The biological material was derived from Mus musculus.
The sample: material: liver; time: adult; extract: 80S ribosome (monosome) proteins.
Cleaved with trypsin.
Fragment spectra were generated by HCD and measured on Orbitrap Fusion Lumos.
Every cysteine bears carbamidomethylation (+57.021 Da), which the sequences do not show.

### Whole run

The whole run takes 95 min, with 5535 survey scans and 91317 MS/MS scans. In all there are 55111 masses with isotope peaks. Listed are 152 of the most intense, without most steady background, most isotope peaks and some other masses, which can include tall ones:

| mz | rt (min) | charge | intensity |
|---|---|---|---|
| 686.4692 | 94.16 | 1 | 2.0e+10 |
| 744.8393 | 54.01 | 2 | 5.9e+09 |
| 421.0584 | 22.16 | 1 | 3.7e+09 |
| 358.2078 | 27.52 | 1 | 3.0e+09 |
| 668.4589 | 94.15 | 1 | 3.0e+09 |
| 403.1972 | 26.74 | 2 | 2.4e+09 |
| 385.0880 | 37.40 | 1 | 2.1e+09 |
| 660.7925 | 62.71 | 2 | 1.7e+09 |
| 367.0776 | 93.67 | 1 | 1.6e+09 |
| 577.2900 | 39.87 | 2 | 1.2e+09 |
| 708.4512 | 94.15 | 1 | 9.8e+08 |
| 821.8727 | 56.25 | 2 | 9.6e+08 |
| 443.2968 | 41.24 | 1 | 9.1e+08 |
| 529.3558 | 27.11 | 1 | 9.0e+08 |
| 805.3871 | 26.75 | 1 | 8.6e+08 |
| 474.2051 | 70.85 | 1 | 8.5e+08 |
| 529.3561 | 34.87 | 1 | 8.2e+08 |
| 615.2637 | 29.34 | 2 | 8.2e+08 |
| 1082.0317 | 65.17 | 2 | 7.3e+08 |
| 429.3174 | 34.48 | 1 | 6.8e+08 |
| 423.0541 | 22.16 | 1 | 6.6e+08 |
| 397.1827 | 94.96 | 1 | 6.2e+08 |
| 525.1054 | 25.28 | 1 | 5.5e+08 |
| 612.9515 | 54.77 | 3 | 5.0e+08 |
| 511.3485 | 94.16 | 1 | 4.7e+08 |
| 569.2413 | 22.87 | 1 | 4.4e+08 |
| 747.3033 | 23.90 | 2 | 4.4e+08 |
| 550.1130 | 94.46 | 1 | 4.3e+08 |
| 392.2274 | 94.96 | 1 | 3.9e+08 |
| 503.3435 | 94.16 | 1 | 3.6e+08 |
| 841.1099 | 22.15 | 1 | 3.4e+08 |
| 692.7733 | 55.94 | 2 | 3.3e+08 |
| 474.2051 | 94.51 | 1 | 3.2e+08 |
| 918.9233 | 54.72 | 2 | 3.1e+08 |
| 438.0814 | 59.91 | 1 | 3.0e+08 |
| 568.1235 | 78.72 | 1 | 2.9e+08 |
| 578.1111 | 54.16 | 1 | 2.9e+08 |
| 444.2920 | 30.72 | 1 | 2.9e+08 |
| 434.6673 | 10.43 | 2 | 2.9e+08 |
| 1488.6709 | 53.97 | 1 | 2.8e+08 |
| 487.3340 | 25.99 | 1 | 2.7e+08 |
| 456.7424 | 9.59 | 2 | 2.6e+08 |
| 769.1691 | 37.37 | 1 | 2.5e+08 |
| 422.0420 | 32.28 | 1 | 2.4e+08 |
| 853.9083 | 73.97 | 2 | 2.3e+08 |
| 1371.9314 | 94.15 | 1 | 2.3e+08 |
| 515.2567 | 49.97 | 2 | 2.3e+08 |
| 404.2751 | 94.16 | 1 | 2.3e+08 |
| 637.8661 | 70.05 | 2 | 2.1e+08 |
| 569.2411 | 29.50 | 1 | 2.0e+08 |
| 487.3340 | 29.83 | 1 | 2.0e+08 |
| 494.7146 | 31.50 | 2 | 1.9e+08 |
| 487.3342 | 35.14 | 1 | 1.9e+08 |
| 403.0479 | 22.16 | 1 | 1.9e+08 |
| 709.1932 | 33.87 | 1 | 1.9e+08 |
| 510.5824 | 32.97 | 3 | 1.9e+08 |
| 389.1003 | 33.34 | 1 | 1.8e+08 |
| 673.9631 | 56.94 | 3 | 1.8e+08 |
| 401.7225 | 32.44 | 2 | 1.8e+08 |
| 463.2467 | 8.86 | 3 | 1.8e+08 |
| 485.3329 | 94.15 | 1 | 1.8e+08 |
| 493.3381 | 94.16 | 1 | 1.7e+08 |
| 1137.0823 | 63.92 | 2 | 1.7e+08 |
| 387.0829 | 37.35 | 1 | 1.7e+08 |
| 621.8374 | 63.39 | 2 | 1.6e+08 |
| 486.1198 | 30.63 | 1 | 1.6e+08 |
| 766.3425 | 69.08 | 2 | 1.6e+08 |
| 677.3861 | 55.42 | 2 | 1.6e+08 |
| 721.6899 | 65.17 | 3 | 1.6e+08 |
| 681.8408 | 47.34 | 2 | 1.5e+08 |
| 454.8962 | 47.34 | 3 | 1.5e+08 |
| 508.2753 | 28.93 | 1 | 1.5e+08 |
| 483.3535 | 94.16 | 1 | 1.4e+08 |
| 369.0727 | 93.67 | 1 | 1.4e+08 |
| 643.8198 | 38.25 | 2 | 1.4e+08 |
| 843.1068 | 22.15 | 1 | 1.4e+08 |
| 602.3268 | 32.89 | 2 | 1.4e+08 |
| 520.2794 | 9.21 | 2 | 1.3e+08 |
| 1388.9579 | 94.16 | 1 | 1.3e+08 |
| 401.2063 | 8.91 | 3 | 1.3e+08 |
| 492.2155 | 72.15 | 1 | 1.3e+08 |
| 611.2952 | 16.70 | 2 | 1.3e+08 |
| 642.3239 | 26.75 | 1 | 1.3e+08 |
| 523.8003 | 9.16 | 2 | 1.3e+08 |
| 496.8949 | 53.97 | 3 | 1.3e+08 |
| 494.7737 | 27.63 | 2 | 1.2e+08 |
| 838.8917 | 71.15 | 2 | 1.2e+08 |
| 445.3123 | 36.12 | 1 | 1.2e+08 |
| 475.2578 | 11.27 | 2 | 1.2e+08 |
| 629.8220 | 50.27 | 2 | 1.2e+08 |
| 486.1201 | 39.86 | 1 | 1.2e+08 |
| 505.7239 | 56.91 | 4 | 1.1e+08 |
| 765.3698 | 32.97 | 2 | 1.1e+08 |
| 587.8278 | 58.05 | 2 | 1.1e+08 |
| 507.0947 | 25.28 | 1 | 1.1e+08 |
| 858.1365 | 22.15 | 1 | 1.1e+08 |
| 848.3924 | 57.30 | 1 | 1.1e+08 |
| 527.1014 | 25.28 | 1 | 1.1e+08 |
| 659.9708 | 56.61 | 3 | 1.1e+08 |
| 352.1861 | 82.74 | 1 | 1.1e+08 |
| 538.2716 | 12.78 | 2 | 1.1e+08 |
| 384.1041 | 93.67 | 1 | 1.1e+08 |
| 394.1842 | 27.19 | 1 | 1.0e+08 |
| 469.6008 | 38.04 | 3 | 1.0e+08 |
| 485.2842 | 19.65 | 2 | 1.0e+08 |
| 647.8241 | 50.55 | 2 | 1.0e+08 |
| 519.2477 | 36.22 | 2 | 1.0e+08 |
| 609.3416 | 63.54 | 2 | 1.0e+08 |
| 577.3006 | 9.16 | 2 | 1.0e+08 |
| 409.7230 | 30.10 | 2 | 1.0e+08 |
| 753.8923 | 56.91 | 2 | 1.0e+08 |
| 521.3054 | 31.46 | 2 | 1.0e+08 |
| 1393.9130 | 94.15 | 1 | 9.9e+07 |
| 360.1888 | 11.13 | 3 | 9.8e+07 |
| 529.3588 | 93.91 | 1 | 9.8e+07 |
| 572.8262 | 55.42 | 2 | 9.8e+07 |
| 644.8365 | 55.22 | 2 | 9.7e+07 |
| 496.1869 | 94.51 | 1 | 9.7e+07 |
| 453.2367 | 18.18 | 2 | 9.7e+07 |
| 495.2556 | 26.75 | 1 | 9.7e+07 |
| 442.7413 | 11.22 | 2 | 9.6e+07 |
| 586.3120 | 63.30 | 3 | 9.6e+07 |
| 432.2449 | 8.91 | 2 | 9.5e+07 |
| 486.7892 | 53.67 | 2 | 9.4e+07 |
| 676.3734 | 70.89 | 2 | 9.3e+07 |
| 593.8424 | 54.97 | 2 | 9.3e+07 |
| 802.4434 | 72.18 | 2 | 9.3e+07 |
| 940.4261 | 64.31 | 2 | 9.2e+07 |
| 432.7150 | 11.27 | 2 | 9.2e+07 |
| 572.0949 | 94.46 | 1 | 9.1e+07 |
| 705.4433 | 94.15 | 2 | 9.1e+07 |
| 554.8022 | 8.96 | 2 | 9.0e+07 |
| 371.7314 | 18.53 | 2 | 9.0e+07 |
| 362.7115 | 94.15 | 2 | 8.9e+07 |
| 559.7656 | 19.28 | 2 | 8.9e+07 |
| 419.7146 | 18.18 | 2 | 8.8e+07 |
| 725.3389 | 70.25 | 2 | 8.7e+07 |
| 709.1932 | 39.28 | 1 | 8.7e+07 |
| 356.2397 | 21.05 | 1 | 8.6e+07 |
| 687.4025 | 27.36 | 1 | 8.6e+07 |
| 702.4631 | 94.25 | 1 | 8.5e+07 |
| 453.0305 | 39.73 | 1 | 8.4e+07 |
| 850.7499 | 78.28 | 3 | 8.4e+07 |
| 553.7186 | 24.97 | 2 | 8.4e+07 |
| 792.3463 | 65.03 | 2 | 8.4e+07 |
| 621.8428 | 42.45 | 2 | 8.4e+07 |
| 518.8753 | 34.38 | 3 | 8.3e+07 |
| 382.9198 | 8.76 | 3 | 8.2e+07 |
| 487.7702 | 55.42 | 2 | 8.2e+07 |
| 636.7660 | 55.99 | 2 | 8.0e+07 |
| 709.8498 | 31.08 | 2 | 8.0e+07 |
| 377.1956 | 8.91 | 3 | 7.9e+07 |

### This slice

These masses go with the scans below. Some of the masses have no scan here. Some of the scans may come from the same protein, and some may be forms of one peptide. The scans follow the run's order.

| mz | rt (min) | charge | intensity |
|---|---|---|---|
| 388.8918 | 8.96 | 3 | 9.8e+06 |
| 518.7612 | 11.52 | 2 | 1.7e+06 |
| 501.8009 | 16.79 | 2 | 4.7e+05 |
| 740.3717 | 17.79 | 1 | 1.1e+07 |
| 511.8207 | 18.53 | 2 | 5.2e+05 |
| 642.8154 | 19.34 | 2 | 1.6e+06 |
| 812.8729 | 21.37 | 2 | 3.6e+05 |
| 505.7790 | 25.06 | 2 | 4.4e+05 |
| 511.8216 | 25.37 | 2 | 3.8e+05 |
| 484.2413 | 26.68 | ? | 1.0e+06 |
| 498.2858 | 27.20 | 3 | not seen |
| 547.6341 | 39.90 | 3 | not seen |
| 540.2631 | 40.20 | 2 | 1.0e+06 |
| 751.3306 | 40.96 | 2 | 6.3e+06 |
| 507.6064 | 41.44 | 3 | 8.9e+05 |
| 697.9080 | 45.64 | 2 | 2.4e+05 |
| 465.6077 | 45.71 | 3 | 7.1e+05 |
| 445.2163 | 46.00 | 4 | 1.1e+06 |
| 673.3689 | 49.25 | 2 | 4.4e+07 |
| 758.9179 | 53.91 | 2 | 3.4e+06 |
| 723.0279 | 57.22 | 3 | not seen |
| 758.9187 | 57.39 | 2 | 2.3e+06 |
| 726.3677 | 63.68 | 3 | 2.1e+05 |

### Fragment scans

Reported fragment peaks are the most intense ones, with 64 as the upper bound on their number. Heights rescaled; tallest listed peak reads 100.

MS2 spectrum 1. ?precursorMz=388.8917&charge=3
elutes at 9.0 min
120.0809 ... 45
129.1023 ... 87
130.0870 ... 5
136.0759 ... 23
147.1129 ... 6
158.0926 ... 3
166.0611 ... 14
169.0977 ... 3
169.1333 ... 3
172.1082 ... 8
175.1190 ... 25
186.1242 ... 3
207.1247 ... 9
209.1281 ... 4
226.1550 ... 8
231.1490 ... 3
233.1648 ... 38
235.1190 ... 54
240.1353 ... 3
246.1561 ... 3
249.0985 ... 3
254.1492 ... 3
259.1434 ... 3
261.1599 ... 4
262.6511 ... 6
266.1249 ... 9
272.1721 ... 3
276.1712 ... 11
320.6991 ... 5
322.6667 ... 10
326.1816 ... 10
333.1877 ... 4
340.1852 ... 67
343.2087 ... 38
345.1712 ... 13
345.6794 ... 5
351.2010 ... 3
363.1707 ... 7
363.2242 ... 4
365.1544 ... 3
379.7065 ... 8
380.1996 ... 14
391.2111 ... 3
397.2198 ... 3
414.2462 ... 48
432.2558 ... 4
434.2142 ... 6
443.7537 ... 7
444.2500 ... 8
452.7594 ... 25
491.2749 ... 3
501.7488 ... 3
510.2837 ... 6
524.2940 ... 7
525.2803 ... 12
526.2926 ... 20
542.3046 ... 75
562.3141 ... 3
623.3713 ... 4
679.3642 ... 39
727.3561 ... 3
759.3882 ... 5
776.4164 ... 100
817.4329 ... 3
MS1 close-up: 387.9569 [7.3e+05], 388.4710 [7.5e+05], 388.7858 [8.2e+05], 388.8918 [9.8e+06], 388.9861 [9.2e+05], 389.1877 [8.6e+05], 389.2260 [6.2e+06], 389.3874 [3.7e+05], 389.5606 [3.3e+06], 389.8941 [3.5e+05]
Interpretation: LFKPHQAPAR
Chance of being right: 99%
Other possibilities: none in contention
From: Eukaryotic translation initiation factor 3 subunit H (Eif3h, Q91WK2)
Interpreted peaks: Imm-F at 120.0809; y1-NH3 at 158.0926; int AP at 169.0977; y3++ at 172.1082; y1 at 175.1190; b3-H2O++ at 186.1242; int PH-CO at 207.1247; int KP at 226.1550; a2 at 233.1648; int PH at 235.1190; int APA at 240.1353; y2 at 246.1561; b2 at 261.1599; int HQ at 266.1249; int FK at 276.1712; y3-NH3 at 326.1816; y6++ at 340.1852; y3 at 343.2087; y9+++ at 351.2010; y7-NH3++ at 380.1996; y4-NH3 at 397.2198; y4 at 414.2462; int PHQA at 434.2142; y8-NH3++ at 444.2500; y8++ at 452.7594; int KPHQ at 491.2749; int FKPH at 510.2837; y5-NH3 at 525.2803; y9++ at 526.2926; y5 at 542.3046; b5 at 623.3713; y6 at 679.3642; y7-NH3 at 759.3882; y7 at 776.4164

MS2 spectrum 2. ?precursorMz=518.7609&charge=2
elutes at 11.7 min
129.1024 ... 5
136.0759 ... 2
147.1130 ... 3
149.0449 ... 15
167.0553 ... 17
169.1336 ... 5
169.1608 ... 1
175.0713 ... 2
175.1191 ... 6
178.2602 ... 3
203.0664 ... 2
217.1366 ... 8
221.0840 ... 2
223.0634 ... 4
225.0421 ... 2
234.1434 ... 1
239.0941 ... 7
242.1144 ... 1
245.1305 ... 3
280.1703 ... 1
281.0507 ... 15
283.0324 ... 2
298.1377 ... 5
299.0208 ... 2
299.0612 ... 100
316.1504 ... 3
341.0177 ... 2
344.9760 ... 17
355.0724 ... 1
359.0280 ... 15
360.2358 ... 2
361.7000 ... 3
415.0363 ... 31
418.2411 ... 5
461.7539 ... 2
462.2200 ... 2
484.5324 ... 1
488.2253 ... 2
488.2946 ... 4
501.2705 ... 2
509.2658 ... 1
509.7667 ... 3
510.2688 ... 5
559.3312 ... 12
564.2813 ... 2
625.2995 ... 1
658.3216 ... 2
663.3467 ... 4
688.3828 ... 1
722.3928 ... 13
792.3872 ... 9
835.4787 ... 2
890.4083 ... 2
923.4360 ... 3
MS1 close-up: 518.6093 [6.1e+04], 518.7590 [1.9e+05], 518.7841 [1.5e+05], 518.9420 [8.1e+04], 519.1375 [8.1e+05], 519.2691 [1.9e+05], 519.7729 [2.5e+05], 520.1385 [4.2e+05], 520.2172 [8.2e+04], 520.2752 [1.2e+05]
Interpretation: LMEVCKEK
Chance of being right: 90%
Other possibilities: none in contention
From: Eukaryotic translation initiation factor 3 subunit H (Eif3h, Q91WK2)
Interpreted peaks: y1-H2O at 129.1024; y1 at 147.1130; a2 at 217.1366; b2 at 245.1305; y7++ at 462.2200; y4 at 564.2813; y5 at 663.3467; y6 at 792.3872; b7 at 890.4083; y7 at 923.4360
Probable second peptide in the scan: DSLYAQGKR (2+), giving y1 at 175.1191; b2 at 203.0664; b3 at 316.1504; y3 at 360.2358; y4 at 488.2946; y5 at 559.3312; y6 at 722.3928; y7 at 835.4787

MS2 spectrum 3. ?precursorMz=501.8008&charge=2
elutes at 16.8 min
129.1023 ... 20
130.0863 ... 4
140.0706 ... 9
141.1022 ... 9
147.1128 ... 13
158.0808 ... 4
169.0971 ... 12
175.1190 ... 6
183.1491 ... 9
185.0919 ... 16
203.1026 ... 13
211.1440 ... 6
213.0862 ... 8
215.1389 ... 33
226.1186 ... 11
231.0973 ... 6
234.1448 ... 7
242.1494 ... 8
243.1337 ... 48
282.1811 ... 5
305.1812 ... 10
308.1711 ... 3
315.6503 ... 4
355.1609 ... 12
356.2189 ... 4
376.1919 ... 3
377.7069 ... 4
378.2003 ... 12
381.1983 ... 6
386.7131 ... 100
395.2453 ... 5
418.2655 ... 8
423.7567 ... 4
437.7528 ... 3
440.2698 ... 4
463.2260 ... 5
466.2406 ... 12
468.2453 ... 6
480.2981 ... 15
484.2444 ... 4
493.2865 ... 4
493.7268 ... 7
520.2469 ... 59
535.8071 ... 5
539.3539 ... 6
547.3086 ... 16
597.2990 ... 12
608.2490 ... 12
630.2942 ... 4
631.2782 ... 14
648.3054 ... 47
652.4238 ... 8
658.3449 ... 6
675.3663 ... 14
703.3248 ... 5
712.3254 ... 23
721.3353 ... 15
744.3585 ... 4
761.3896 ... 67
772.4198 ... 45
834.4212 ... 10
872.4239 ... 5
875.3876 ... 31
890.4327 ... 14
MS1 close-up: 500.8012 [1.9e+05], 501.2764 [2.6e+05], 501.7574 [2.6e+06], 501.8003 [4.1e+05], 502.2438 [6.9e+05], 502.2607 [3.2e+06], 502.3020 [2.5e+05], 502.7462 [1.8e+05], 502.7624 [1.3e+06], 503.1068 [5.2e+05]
Interpretation: [Carbamyl]-LGHLVHRK
Chance of being right: 30%
Other possibilities: none of these 70%
From: Large ribosomal subunit protein eL8 (Rpl7a, P12970), if the peptide is right
Interpreted peaks: a1 at 129.1023; y1-NH3 at 130.0863; y1 at 147.1128; y6++ at 395.2453; y7++ at 423.7567; y3 at 440.2698; precursor-NH3++ at 493.2865; y5 at 652.4238

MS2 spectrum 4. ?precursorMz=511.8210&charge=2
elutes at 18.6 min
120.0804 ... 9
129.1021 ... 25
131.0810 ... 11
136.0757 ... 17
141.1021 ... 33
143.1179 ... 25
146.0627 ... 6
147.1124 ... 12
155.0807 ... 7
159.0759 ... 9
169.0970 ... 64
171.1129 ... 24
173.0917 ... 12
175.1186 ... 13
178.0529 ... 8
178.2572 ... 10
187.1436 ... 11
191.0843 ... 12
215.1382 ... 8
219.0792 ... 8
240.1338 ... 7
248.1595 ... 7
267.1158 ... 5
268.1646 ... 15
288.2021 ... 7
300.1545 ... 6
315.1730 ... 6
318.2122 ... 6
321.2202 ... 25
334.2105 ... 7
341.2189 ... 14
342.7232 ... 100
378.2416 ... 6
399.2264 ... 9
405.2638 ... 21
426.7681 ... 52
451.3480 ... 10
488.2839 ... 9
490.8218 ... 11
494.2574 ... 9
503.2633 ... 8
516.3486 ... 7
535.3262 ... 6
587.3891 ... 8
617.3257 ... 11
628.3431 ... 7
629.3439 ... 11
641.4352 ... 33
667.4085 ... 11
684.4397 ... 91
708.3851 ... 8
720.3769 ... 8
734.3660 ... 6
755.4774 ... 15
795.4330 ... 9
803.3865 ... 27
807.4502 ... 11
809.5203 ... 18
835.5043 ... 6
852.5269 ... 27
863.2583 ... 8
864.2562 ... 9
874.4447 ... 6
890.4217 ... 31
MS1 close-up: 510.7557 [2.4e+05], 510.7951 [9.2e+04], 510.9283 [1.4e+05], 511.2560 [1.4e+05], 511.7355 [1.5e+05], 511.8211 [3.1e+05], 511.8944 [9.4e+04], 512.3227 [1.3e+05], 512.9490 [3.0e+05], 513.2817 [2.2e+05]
Interpretation: VAPAPAVVK[Carbamyl]K
Chance of being right: 85%
Other possibilities: none of these 15%
From: Large ribosomal subunit protein eL8 (Rpl7a, P12970)
Interpreted peaks: y1-H2O at 129.1021; a2 at 143.1179; y1 at 147.1124; b2 at 171.1129; int APA at 240.1338; b3 at 268.1646; y2 at 318.2122; y6-NH3++ at 334.2105; y6++ at 342.7232; y7++ at 378.2416; y8++ at 426.7681; y4 at 516.3486; int PAPAVV at 535.3262; y5 at 587.3891; y6-NH3 at 667.4085; y6 at 684.4397; y7 at 755.4774; y8-NH3 at 835.5043; y8 at 852.5269

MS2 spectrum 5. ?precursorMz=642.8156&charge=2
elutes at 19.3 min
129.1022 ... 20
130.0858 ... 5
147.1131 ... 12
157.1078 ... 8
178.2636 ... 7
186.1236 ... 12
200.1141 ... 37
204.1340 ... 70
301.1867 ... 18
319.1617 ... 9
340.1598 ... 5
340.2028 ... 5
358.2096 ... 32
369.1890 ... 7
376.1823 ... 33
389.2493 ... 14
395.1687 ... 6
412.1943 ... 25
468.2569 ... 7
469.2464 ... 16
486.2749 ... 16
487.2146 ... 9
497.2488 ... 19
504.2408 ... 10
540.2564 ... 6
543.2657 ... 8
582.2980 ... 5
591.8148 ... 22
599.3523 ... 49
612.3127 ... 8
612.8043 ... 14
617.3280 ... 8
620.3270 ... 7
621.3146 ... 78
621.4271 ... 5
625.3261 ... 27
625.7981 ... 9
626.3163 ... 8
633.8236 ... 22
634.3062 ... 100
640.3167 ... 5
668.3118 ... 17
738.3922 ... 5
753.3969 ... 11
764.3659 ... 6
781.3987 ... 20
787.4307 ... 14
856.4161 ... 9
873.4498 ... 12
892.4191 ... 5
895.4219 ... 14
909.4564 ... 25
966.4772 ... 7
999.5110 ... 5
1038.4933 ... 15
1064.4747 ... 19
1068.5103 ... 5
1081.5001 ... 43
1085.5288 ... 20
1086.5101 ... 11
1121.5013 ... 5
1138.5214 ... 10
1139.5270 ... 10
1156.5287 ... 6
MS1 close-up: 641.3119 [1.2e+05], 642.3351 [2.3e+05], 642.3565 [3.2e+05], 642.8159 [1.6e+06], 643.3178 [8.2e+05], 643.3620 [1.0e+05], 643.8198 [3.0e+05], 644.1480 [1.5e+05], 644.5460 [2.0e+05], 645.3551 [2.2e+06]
Interpretation: [Carbamyl]-RPDQQLQGDGK
Chance of being right: 90%
Other possibilities: none in contention
From: SERPINE1 mRNA-binding protein 1 (Serbp1, Q9CY58)
Interpreted peaks: y1-H2O at 129.1022; y1-NH3 at 130.0858; y1 at 147.1131; y2-H2O at 186.1236; b1 at 200.1141; y2 at 204.1340; y3 at 319.1617; y4 at 376.1823; b3-NH3 at 395.1687; b3 at 412.1943; y5-NH3 at 487.2146; y5 at 504.2408; b4 at 540.2564; y10++ at 543.2657; y6 at 617.3280; precursor-H2O++ at 633.8236; precursor-NH3++ at 634.3062; a5 at 640.3167; b5 at 668.3118; a6 at 753.3969; b6-NH3 at 764.3659; b6 at 781.3987; y8-NH3 at 856.4161; y8 at 873.4498; b7-NH3 at 892.4191; b7 at 909.4564; b8 at 966.4772; b9-NH3 at 1064.4747; y10-NH3 at 1068.5103; b9 at 1081.5001; y10 at 1085.5288; b10-NH3 at 1121.5013; b10 at 1138.5214; b10 iso1 at 1139.5270

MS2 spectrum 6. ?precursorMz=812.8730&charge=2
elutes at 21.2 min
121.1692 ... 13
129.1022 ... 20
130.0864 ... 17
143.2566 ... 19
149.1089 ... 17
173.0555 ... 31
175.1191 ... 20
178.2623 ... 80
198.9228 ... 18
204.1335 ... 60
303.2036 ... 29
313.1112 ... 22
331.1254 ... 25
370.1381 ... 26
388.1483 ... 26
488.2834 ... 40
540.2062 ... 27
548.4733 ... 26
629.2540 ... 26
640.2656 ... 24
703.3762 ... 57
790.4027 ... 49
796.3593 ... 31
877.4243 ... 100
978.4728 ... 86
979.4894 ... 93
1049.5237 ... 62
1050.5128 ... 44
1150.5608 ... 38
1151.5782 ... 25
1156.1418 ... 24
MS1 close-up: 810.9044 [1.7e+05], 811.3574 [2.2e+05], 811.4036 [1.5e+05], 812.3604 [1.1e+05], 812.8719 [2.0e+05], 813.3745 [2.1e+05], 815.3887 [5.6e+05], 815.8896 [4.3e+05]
Interpretation: [Carbamyl]-EGTGSTATSSGSAGGAVGK
Chance of being right: 85%
Other possibilities: none of these 15%
From: Eukaryotic translation initiation factor 3 subunit H (Eif3h, Q91WK2)
Interpreted peaks: y1-H2O at 129.1022; y1-NH3 at 130.0864; b1 at 173.0555; y2 at 204.1335; y3 at 303.2036; b3-H2O at 313.1112; b3 at 331.1254; b4-H2O at 370.1381; b4 at 388.1483; y6 at 488.2834; b7-H2O at 629.2540; y9 at 703.3762; y10 at 790.4027; y11 at 877.4243; y12 at 978.4728; y13 at 1049.5237; y14 at 1150.5608

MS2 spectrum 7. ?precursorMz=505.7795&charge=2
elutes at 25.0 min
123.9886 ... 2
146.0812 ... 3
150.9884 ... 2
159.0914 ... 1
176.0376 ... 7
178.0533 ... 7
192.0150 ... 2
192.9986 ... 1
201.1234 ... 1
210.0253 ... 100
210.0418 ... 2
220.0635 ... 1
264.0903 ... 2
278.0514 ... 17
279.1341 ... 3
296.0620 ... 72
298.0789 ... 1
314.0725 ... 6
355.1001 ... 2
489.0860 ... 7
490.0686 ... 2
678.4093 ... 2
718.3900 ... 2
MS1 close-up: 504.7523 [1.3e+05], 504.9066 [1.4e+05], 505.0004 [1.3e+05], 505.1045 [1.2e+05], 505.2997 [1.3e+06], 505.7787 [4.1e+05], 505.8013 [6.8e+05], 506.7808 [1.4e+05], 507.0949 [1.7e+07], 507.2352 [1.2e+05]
Interpretation: EVSTYIKK[Carbamyl]
Chance of being right: 20%
Other possibilities: EVSTYIK[Carbamyl]K 10%; none of these 70%
The peaks do not settle the modification site.
From: Elongation factor 1-alpha 1 (Eef1a1, P10126), if the peptide is right
Interpreted peaks under the best match: a2 at 201.1234

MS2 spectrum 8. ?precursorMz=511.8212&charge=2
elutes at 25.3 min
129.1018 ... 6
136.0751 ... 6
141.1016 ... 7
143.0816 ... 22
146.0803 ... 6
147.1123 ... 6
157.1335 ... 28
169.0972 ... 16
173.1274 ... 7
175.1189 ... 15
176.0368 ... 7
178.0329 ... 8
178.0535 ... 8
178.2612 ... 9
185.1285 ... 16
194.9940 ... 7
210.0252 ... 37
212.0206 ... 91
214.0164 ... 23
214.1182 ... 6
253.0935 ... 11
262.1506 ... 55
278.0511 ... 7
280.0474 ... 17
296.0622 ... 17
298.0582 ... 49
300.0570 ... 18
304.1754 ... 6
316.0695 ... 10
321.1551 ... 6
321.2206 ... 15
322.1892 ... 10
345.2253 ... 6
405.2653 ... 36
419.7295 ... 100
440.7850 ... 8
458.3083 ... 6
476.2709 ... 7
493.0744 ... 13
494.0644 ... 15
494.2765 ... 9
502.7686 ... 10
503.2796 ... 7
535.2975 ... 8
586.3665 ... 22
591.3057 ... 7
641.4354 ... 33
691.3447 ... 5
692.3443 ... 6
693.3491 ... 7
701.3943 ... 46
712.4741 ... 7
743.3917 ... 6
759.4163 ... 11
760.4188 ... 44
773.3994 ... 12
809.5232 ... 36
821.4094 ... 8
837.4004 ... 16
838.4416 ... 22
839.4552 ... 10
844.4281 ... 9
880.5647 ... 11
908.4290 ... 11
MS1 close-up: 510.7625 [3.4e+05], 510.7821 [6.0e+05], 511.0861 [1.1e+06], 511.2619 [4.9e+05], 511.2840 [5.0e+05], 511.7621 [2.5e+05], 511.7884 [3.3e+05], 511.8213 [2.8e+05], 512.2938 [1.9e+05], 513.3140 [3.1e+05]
Interpretation: [Carbamyl]-VAPAPAVVKK
Chance of being right: 85%
Other possibilities: none of these 15%
From: Large ribosomal subunit protein eL8 (Rpl7a, P12970)
Interpreted peaks: y1-H2O at 129.1018; b1 at 143.0816; y1 at 147.1123; b2 at 214.1182; y6++ at 321.2206; y8++ at 405.2653; y9++ at 440.7850; y6 at 641.4354; y7 at 712.4741; y8 at 809.5232; y9 at 880.5647

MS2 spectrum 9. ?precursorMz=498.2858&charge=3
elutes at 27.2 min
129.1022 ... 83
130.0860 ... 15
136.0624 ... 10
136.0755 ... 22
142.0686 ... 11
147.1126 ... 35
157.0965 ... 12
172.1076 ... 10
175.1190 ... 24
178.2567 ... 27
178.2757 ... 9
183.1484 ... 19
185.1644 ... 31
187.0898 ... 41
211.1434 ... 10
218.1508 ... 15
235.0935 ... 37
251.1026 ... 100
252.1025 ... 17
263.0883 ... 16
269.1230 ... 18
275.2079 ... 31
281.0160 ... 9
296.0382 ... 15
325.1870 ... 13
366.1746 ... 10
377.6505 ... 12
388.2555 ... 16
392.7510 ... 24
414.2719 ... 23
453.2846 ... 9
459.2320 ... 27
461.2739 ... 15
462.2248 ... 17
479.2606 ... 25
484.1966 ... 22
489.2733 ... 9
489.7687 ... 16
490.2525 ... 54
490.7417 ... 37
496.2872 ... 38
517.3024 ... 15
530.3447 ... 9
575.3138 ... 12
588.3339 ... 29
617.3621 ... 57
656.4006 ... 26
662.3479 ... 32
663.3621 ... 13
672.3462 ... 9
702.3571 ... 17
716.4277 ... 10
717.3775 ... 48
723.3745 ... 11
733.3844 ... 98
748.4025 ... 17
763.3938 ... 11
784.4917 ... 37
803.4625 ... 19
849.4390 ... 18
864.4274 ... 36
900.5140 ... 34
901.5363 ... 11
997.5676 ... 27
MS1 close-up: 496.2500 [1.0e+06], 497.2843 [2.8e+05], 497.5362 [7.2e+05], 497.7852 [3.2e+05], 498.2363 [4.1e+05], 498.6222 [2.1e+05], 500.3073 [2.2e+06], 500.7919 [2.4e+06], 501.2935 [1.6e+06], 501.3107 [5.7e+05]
Interpretation: [Carbamyl]-KNPLPPSVGVADKK
Chance of being right: 80%
Other possibilities: K[Carbamyl]NPLPPSVGVADKK 10%
The peaks do not settle the modification site.
From: SERPINE1 mRNA-binding protein 1 (Serbp1, Q9CY58)
Interpreted peaks under the best match: y1-H2O at 129.1022; y1-NH3 at 130.0860; y1 at 147.1126; b1 at 172.1076; b2-NH3 at 269.1230; y2 at 275.2079; int NPL at 325.1870; b3-NH3 at 366.1746; y4 at 461.2739; b4-NH3 at 479.2606; b4 at 496.2872; y6 at 617.3621; y7 at 716.4277; y8 at 803.4625; y9 at 900.5140; y10 at 997.5676

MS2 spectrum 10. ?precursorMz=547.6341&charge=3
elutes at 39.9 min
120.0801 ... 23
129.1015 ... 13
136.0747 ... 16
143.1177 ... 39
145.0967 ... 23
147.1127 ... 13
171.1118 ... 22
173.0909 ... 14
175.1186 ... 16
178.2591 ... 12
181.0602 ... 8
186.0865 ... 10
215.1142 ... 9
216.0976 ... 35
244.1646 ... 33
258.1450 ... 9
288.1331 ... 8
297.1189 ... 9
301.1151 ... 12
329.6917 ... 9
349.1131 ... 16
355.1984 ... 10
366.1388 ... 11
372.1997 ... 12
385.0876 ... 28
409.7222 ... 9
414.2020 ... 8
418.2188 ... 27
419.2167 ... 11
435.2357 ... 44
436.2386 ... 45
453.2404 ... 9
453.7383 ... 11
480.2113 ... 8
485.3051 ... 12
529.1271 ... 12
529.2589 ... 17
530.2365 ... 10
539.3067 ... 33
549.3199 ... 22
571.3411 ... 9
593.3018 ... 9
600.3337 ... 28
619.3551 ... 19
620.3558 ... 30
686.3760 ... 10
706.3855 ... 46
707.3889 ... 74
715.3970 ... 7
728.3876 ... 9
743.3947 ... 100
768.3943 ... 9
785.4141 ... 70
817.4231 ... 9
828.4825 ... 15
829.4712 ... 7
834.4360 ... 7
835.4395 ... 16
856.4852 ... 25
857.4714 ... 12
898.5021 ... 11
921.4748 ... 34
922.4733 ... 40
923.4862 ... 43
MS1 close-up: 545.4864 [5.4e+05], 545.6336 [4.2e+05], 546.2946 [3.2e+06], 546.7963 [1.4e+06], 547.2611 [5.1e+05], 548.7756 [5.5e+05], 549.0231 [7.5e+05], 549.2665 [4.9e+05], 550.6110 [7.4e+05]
Interpretation: RPK[Carbamyl]NFGIGQDIQPK
Chance of being right: 55%
Other possibilities: [Carbamyl]-RPKNFGIGQDIQPK 30%; none of these 15%
The peaks do not settle the modification site.
From: Large ribosomal subunit protein eL8 (Rpl7a, P12970)
Interpreted peaks under the best match: Imm-F at 120.0801; y1-H2O at 129.1015; y1 at 147.1127; y2 at 244.1646; int GQD at 301.1151; y3-NH3 at 355.1984; b6++ at 372.1997; y4 at 485.3051; b4 at 539.3067; y5 at 600.3337; b5 at 686.3760; a6 at 715.3970; y6 at 728.3876; b6 at 743.3947; y7-NH3 at 768.3943; y7 at 785.4141; a7 at 828.4825; b7 at 856.4852; y8 at 898.5021

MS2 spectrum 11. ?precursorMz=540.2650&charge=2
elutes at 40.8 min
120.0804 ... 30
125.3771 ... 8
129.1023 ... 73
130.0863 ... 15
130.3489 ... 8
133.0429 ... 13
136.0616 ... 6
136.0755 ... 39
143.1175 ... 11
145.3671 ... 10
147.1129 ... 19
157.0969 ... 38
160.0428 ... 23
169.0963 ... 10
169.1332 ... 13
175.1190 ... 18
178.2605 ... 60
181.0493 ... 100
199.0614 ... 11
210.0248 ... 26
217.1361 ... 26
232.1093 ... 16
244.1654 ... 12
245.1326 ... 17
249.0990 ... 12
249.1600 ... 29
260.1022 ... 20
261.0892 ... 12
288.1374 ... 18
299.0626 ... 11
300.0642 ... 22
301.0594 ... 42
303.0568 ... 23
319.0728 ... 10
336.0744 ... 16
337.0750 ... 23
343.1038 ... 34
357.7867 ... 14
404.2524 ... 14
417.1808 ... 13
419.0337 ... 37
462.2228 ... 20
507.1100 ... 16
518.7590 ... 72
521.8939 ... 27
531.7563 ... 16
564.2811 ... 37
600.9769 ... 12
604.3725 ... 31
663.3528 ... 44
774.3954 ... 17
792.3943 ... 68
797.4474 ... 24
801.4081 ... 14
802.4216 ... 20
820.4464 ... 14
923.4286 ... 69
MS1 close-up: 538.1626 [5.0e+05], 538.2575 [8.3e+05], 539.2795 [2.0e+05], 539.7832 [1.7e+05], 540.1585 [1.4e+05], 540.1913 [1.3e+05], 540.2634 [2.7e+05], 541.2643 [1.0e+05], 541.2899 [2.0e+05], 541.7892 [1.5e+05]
Against scan 2, this peptide measures about 43.01 Da heavier. Shared peaks include that scan's y1, y4, y5, y6, y7 and y7++. Shifted by that mass: that scan's b2 to 288.1374.
Interpretation: [Carbamyl]-LMEVCKEK
Chance of being right: 85%
Other possibilities: none of these 15%
From: Eukaryotic translation initiation factor 3 subunit H (Eif3h, Q91WK2)
Interpreted peaks: a1 at 129.1023; y1-NH3 at 130.0863; Imm-C(cam) at 133.0429; y1 at 147.1129; b1 at 157.0969; b2 at 288.1374; y3 at 404.2524; b3 at 417.1808; y7++ at 462.2228; precursor-NH3++ at 531.7563; y4 at 564.2811; y5 at 663.3528; y6 at 792.3943; y7 at 923.4286

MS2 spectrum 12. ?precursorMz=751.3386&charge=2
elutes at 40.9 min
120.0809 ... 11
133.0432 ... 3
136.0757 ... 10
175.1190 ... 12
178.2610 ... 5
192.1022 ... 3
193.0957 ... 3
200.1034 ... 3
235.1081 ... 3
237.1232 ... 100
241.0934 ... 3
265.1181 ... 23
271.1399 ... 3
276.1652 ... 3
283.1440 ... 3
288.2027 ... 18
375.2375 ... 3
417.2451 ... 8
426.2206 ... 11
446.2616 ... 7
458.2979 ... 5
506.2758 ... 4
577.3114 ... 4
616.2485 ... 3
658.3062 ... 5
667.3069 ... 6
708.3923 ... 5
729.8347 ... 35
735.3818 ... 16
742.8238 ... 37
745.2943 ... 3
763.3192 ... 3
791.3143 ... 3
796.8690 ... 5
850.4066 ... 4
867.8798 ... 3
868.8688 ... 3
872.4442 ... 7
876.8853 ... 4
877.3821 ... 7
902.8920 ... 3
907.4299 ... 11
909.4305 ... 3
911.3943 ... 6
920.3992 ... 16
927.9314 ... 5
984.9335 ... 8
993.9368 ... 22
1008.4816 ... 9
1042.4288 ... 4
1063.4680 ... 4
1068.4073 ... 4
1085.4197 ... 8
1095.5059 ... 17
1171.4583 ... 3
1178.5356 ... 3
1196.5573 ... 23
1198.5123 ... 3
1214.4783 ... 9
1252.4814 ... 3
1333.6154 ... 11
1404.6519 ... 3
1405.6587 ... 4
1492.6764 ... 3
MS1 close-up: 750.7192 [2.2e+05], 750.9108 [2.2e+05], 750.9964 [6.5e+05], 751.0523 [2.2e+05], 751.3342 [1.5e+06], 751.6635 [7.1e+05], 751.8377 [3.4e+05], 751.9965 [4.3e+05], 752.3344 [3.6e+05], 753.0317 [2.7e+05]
Interpretation: [Carbamyl]-TNYNDRYDEIR
Chance of being right: 40%
Other possibilities: none of these 60%
From: Large ribosomal subunit protein eL8 (Rpl7a, P12970), if the peptide is right
Interpreted peaks: Imm-Y at 136.0757; y1 at 175.1190; b2-H2O at 241.0934; y2 at 288.2027; y3 at 417.2451; y6++ at 426.2206; precursor-NH3++ at 742.8238; y8-NH3 at 1063.4680; b8-NH3 at 1068.4073; b8 at 1085.4197; b9 at 1214.4783

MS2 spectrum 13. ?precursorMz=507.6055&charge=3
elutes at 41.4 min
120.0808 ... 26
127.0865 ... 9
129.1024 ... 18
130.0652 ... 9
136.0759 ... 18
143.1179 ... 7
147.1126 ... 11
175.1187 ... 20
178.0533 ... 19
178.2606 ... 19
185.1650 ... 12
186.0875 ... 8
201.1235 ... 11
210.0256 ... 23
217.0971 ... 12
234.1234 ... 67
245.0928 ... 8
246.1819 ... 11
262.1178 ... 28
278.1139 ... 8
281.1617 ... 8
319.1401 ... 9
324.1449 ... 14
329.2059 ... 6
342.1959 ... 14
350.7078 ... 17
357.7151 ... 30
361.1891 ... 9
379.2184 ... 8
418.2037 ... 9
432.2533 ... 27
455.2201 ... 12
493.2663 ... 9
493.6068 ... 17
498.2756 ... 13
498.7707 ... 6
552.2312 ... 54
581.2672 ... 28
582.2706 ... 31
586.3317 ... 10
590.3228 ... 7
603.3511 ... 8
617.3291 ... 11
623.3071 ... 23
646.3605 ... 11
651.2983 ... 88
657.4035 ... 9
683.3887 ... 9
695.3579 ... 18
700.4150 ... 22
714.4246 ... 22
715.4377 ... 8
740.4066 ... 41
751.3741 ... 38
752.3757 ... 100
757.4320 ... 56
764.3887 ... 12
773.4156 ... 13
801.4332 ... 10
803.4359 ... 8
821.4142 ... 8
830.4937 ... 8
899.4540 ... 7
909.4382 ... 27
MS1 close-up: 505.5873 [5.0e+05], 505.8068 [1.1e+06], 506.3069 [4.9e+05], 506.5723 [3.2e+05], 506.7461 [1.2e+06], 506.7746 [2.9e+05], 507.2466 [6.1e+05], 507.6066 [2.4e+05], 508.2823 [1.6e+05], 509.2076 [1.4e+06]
Interpretation: HWGGNVLGPK[Carbamyl]SVAR
Chance of being right: 90%
Other possibilities: none in contention
From: Large ribosomal subunit protein eL8 (Rpl7a, P12970)
Interpreted peaks: y1 at 175.1187; b2 at 324.1449; y6-NH3++ at 342.1959; y6++ at 350.7078; y7++ at 379.2184; y4 at 432.2533; b5 at 552.2312; y5-NH3 at 586.3317; y5 at 603.3511; a6 at 623.3071; b6 at 651.2983; y6-NH3 at 683.3887; y6 at 700.4150; y7-NH3 at 740.4066; y7 at 757.4320; b7 at 764.3887

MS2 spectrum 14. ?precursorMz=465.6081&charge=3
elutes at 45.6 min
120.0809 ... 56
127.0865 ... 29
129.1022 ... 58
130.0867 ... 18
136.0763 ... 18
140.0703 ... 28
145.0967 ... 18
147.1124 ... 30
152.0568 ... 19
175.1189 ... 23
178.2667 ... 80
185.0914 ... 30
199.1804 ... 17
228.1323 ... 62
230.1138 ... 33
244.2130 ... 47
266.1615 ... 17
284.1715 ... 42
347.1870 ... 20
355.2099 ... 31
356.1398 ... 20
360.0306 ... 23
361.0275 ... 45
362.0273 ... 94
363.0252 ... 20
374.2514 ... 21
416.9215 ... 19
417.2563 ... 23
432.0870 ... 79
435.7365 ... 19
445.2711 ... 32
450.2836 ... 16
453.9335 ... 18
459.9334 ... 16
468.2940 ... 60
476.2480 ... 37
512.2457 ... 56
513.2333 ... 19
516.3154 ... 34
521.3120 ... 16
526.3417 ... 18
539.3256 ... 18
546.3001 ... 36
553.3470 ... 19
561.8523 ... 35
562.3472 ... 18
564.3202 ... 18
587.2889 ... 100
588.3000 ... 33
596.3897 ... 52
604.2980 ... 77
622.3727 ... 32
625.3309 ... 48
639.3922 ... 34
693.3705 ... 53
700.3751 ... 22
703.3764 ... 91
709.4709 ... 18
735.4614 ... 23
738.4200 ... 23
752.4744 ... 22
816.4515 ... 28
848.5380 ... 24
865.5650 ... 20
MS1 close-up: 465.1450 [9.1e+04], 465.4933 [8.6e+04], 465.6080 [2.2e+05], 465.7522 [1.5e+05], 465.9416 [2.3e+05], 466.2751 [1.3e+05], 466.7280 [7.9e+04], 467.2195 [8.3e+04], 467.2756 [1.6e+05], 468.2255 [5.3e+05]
Interpretation: QTATQLLK[Carbamyl]LAHK
Chance of being right: 85%
Other possibilities: none of these 15%
From: Large ribosomal subunit protein eL8 (Rpl7a, P12970)
Interpreted peaks: y1-H2O at 129.1022; y1-NH3 at 130.0867; y1 at 147.1124; b2 at 230.1138; y2-H2O at 266.1615; y2 at 284.1715; y3 at 355.2099; y4-H2O at 450.2836; precursor-NH3+++ at 459.9334; y4 at 468.2940; b5-H2O at 512.2457; b5-NH3 at 513.2333; y9-NH3++ at 539.3256; y5-NH3 at 622.3727; b6-H2O at 625.3309; y5 at 639.3922; y6-NH3 at 735.4614; b7-H2O at 738.4200; y6 at 752.4744; y7-NH3 at 848.5380; y7 at 865.5650

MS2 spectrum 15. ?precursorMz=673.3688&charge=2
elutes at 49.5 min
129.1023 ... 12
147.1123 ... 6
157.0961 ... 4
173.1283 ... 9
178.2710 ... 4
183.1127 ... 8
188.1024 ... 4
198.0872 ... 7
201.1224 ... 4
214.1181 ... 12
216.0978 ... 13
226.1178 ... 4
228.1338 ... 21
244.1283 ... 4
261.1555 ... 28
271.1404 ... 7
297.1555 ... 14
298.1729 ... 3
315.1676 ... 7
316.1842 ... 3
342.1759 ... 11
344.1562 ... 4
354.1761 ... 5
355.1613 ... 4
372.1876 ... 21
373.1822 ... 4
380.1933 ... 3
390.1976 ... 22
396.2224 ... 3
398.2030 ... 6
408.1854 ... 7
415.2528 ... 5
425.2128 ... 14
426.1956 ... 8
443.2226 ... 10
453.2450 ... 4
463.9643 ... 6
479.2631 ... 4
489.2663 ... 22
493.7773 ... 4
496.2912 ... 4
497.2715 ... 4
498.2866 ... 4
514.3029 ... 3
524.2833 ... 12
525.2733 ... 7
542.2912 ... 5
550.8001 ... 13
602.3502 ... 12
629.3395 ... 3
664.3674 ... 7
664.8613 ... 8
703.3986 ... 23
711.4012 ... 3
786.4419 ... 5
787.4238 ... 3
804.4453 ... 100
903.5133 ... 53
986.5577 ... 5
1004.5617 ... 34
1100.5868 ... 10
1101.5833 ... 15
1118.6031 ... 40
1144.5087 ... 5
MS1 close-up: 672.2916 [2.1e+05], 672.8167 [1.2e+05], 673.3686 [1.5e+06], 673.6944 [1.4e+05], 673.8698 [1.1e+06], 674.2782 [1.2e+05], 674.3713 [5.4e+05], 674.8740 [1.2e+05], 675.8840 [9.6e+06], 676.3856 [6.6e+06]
Interpretation: AGVNTVTTLVENK
Chance of being right: 99%
Other possibilities: none in contention
From: Large ribosomal subunit protein eL8 (Rpl7a, P12970)
Interpreted peaks: y1-H2O at 129.1023; y1 at 147.1123; int GV at 157.0961; int TV-CO at 173.1283; int TV-H2O at 183.1127; int NT-CO at 188.1024; int NT-H2O at 198.0872; int TV at 201.1224; int VN at 214.1181; int NT at 216.0978; b3 at 228.1338; y2-NH3 at 244.1283; y2 at 261.1555; int GVN at 271.1404; int VNT-H2O at 297.1555; int TTL-H2O at 298.1729; int VNT at 315.1676; int TTL at 316.1842; b4 at 342.1759; y3-H2O at 372.1876; y3 at 390.1976; int VTTL at 415.2528; b5-H2O at 425.2128; b5-NH3 at 426.1956; b5 at 443.2226; y4 at 489.2663; y9-H2O++ at 493.7773; b6-H2O at 524.2833; b6 at 542.2912; y10-H2O++ at 550.8001; y5 at 602.3502; y12-NH3++ at 629.3395; precursor-H2O++ at 664.3674; precursor-NH3++ at 664.8613; y6 at 703.3986; y7-H2O at 786.4419; y7-NH3 at 787.4238; y7 at 804.4453; y8 at 903.5133; y9-H2O at 986.5577; y9 at 1004.5617; y10-H2O at 1100.5868; y10-NH3 at 1101.5833; y10 at 1118.6031

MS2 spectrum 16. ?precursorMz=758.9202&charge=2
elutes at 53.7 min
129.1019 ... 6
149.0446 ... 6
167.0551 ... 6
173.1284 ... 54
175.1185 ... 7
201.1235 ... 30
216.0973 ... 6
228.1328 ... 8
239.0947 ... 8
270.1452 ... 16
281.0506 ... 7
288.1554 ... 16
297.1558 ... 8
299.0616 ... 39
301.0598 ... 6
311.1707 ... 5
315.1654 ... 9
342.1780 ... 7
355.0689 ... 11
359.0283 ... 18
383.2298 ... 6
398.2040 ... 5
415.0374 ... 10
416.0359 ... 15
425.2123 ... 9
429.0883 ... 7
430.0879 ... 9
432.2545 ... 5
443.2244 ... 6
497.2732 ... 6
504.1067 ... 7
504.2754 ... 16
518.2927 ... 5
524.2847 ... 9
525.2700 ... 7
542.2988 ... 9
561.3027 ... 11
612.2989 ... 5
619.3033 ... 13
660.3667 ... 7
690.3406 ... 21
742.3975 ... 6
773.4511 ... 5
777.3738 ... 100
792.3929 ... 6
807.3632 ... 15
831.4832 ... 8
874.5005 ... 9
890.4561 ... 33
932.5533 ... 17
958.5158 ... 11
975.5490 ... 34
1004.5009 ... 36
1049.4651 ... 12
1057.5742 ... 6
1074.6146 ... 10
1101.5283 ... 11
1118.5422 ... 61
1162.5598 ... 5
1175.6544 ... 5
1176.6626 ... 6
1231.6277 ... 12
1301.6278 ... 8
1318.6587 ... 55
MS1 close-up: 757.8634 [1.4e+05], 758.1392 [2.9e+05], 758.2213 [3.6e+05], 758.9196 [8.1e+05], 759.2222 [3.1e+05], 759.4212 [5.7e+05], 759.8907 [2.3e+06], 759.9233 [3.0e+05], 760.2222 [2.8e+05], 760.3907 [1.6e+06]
Relative to scan 15, this peptide measures about 171.10 Da heavier. The peaks in common include scan 15's b3, b4, b5 and b6. Moved by the same mass: that scan's y2 to 432.2545 (y3 here), y3 to 561.3027 (y4 here), y4 to 660.3667 (y5 here), y5 to 773.4511 (y6 here), y6 to 874.5005 (y7 here).
Interpretation: AGVNTVTTLVENK[Carbamyl]K
Chance of being right: 90%
Other possibilities: none in contention
From: Large ribosomal subunit protein eL8 (Rpl7a, P12970)
Interpreted peaks: y1-H2O at 129.1019; b3 at 228.1328; b4 at 342.1780; b5-H2O at 425.2123; y3 at 432.2545; b5 at 443.2244; b6-H2O at 524.2847; b6-NH3 at 525.2700; b6 at 542.2988; y4 at 561.3027; y5 at 660.3667; y6 at 773.4511; y7 at 874.5005; y8-NH3 at 958.5158; y8 at 975.5490; y9-NH3 at 1057.5742; y9 at 1074.6146; y10 at 1175.6544; y10 iso1 at 1176.6626

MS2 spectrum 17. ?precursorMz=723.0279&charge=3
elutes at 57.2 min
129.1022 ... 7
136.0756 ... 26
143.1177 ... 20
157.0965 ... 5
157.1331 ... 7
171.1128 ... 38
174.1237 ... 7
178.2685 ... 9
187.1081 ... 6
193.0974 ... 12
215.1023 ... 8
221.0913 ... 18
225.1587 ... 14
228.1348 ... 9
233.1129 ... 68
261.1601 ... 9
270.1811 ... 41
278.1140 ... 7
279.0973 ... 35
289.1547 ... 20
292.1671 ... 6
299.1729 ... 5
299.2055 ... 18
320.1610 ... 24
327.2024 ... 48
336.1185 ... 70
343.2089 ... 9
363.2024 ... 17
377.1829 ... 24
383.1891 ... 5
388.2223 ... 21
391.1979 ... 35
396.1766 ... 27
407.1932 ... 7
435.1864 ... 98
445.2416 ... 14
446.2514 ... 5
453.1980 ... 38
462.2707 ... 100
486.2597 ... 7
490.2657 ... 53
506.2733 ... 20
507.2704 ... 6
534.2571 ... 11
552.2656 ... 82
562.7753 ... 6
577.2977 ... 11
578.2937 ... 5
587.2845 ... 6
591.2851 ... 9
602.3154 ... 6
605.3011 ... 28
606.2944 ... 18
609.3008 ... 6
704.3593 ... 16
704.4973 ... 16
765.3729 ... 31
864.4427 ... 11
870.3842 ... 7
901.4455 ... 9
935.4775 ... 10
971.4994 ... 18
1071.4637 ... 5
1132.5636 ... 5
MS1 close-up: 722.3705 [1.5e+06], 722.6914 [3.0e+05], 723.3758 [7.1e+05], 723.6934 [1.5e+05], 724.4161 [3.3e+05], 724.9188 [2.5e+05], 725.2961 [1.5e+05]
Interpretation: ALNMDDKGITTAAVCVYPAR as its M+1 isotope
Chance of being right: 75%
Other possibilities: none of these 25%
From: Deoxyribose-phosphate aldolase (Dera, Q91YP3), if the peptide is right
Interpreted peaks: Imm-Y at 136.0756; a2 at 157.1331; b3 at 299.1729; y3 at 343.2089; y6++ at 383.1891; y4 at 506.2733; y6 at 765.3729; y7 at 864.4427; y8 at 935.4775

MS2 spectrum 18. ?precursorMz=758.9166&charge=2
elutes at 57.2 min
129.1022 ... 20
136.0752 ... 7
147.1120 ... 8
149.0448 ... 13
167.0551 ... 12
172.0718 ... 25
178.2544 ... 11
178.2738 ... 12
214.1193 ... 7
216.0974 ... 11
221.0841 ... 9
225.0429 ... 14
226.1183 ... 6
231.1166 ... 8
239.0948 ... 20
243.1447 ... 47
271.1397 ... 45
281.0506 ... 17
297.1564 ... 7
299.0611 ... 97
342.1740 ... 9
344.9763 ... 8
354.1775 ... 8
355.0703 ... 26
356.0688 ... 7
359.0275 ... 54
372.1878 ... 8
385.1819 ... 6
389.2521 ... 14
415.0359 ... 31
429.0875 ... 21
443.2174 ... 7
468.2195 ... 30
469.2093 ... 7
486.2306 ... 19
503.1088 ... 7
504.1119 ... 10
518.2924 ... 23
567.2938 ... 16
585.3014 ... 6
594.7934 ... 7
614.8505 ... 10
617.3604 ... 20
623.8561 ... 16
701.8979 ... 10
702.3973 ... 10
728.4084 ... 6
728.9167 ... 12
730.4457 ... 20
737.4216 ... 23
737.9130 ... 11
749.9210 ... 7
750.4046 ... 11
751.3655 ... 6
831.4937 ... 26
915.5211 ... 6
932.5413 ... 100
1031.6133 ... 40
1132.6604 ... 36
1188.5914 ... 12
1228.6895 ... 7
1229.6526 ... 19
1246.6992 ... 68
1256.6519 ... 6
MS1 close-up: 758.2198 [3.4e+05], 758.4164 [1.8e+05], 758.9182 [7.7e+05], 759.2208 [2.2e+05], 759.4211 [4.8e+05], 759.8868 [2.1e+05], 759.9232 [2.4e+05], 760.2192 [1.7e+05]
Interpretation: [Carbamyl]-AGVNTVTTLVENKK
Chance of being right: 90%
Other possibilities: none in contention
From: Large ribosomal subunit protein eL8 (Rpl7a, P12970)
Interpreted peaks: y1-H2O at 129.1022; y1 at 147.1120; b2 at 172.0718; int VN at 214.1193; int NT at 216.0974; a3 at 243.1447; b3 at 271.1397; int ENK-H2O at 354.1775; int ENK at 372.1878; b4 at 385.1819; y3 at 389.2521; b5-H2O at 468.2195; b5-NH3 at 469.2093; b5 at 486.2306; y4 at 518.2924; b6-H2O at 567.2938; b6 at 585.3014; y11-H2O++ at 614.8505; y5 at 617.3604; y11++ at 623.8561; y13++ at 701.8979; y13++ iso1 at 702.3973; y6 at 730.4457; precursor-H2O++ at 749.9210; precursor-NH3++ at 750.4046; y7 at 831.4937; y8-NH3 at 915.5211; y8 at 932.5413; y9 at 1031.6133; y10 at 1132.6604; y11-H2O at 1228.6895; y11 at 1246.6992

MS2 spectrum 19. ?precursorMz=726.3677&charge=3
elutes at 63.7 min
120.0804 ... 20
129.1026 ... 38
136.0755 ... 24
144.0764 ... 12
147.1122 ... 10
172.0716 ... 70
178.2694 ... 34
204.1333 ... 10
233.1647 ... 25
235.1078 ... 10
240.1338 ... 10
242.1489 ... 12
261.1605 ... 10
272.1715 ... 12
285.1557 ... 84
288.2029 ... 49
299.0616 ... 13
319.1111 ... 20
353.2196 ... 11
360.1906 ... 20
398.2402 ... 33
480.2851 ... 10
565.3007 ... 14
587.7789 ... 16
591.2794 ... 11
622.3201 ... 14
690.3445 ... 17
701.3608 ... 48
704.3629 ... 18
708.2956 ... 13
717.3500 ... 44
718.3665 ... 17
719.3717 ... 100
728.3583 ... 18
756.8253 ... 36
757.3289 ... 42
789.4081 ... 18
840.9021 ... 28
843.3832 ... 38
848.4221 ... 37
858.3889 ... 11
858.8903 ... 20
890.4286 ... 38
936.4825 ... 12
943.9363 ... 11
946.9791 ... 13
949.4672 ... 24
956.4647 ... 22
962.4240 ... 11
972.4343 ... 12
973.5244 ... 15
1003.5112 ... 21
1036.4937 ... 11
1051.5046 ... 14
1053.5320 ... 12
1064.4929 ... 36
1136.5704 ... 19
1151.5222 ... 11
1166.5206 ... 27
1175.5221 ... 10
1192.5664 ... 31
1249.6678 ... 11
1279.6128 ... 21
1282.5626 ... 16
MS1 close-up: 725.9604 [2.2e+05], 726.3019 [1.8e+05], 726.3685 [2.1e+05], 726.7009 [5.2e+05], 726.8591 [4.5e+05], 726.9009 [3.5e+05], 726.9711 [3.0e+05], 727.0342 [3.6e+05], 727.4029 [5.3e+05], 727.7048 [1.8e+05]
Interpretation: [Carbamyl]-QLIVGVNKMDSTEPPYSQK
Chance of being right: 90%
Other possibilities: none in contention
From: Elongation factor 1-alpha 1 (Eef1a1, P10126)
Interpreted peaks: y1-H2O at 129.1026; Imm-Y at 136.0755; a1 at 144.0764; y1 at 147.1122; b1 at 172.0716; b2 at 285.1557; y6++ at 360.1906; b3 at 398.2402; b4-NH3 at 480.2851; y5 at 622.3201; y6-H2O at 701.3608; y6 at 719.3717; y15++ at 840.9021; y7 at 848.4221; y16++ at 890.4286; y17++ at 946.9791; y8 at 949.4672; y18++ at 1003.5112; y9 at 1036.4937; y10 at 1151.5222; y11 at 1282.5626

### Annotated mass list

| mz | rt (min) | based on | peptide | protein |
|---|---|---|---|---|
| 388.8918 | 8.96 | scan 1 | LFKPHQAPAR | Eif3h |
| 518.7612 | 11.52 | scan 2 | LMEVCKEK | Eif3h |
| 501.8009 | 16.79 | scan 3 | [Carbamyl]-LGHLVHRK (only a guess) | Rpl7a, if the peptide is right |
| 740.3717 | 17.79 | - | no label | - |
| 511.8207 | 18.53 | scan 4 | VAPAPAVVK[Carbamyl]K | Rpl7a |
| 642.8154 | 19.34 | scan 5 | [Carbamyl]-RPDQQLQGDGK | Serbp1 |
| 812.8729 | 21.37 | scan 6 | [Carbamyl]-EGTGSTATSSGSAGGAVGK | Eif3h |
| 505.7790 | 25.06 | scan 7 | EVSTYIKK[Carbamyl] (only a guess) | Eef1a1, if the peptide is right |
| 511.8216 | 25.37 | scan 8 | [Carbamyl]-VAPAPAVVKK | Rpl7a |
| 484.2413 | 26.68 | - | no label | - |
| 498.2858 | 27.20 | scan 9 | [Carbamyl]-KNPLPPSVGVADKK (site uncertain) | Serbp1 |
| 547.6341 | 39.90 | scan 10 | RPK[Carbamyl]NFGIGQDIQPK (site uncertain) | Rpl7a |
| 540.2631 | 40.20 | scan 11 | [Carbamyl]-LMEVCKEK | Eif3h |
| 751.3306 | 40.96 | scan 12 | [Carbamyl]-TNYNDRYDEIR (only a guess) | Rpl7a, if the peptide is right |
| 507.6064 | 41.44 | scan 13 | HWGGNVLGPK[Carbamyl]SVAR | Rpl7a |
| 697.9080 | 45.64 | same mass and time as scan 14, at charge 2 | QTATQLLK[Carbamyl]LAHK | Rpl7a |
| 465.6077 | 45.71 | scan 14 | QTATQLLK[Carbamyl]LAHK | Rpl7a |
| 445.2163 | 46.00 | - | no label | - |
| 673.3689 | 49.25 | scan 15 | AGVNTVTTLVENK | Rpl7a |
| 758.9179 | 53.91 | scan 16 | AGVNTVTTLVENK[Carbamyl]K | Rpl7a |
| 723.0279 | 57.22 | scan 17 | ALNMDDKGITTAAVCVYPAR as its M+1 isotope (uncertain) | Dera, if the peptide is right |
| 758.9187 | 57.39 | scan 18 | [Carbamyl]-AGVNTVTTLVENKK | Rpl7a |
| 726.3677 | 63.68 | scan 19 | [Carbamyl]-QLIVGVNKMDSTEPPYSQK | Eef1a1 |

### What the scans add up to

- Scans 1, 2, 6 and 11: 3 peptides of Eukaryotic translation initiation factor 3 subunit H (Eif3h, Q91WK2). These scans cover residues 6-24, 173-180 and 304-313 of its 352 residues.
- Scans 4, 8, 10, 13, 14, 15, 16 and 18: 6 peptides of Large ribosomal subunit protein eL8 (Rpl7a, P12970). These scans cover residues 12-21, 35-48, 90-101, 138-151 and 236-249 of its 266 residues. Scans 3 and 12 may belong here too.
- Scans 5 and 9: 2 peptides of SERPINE1 mRNA-binding protein 1 (Serbp1, Q9CY58). These scans cover residues 79-92 and 112-122 of its 407 residues.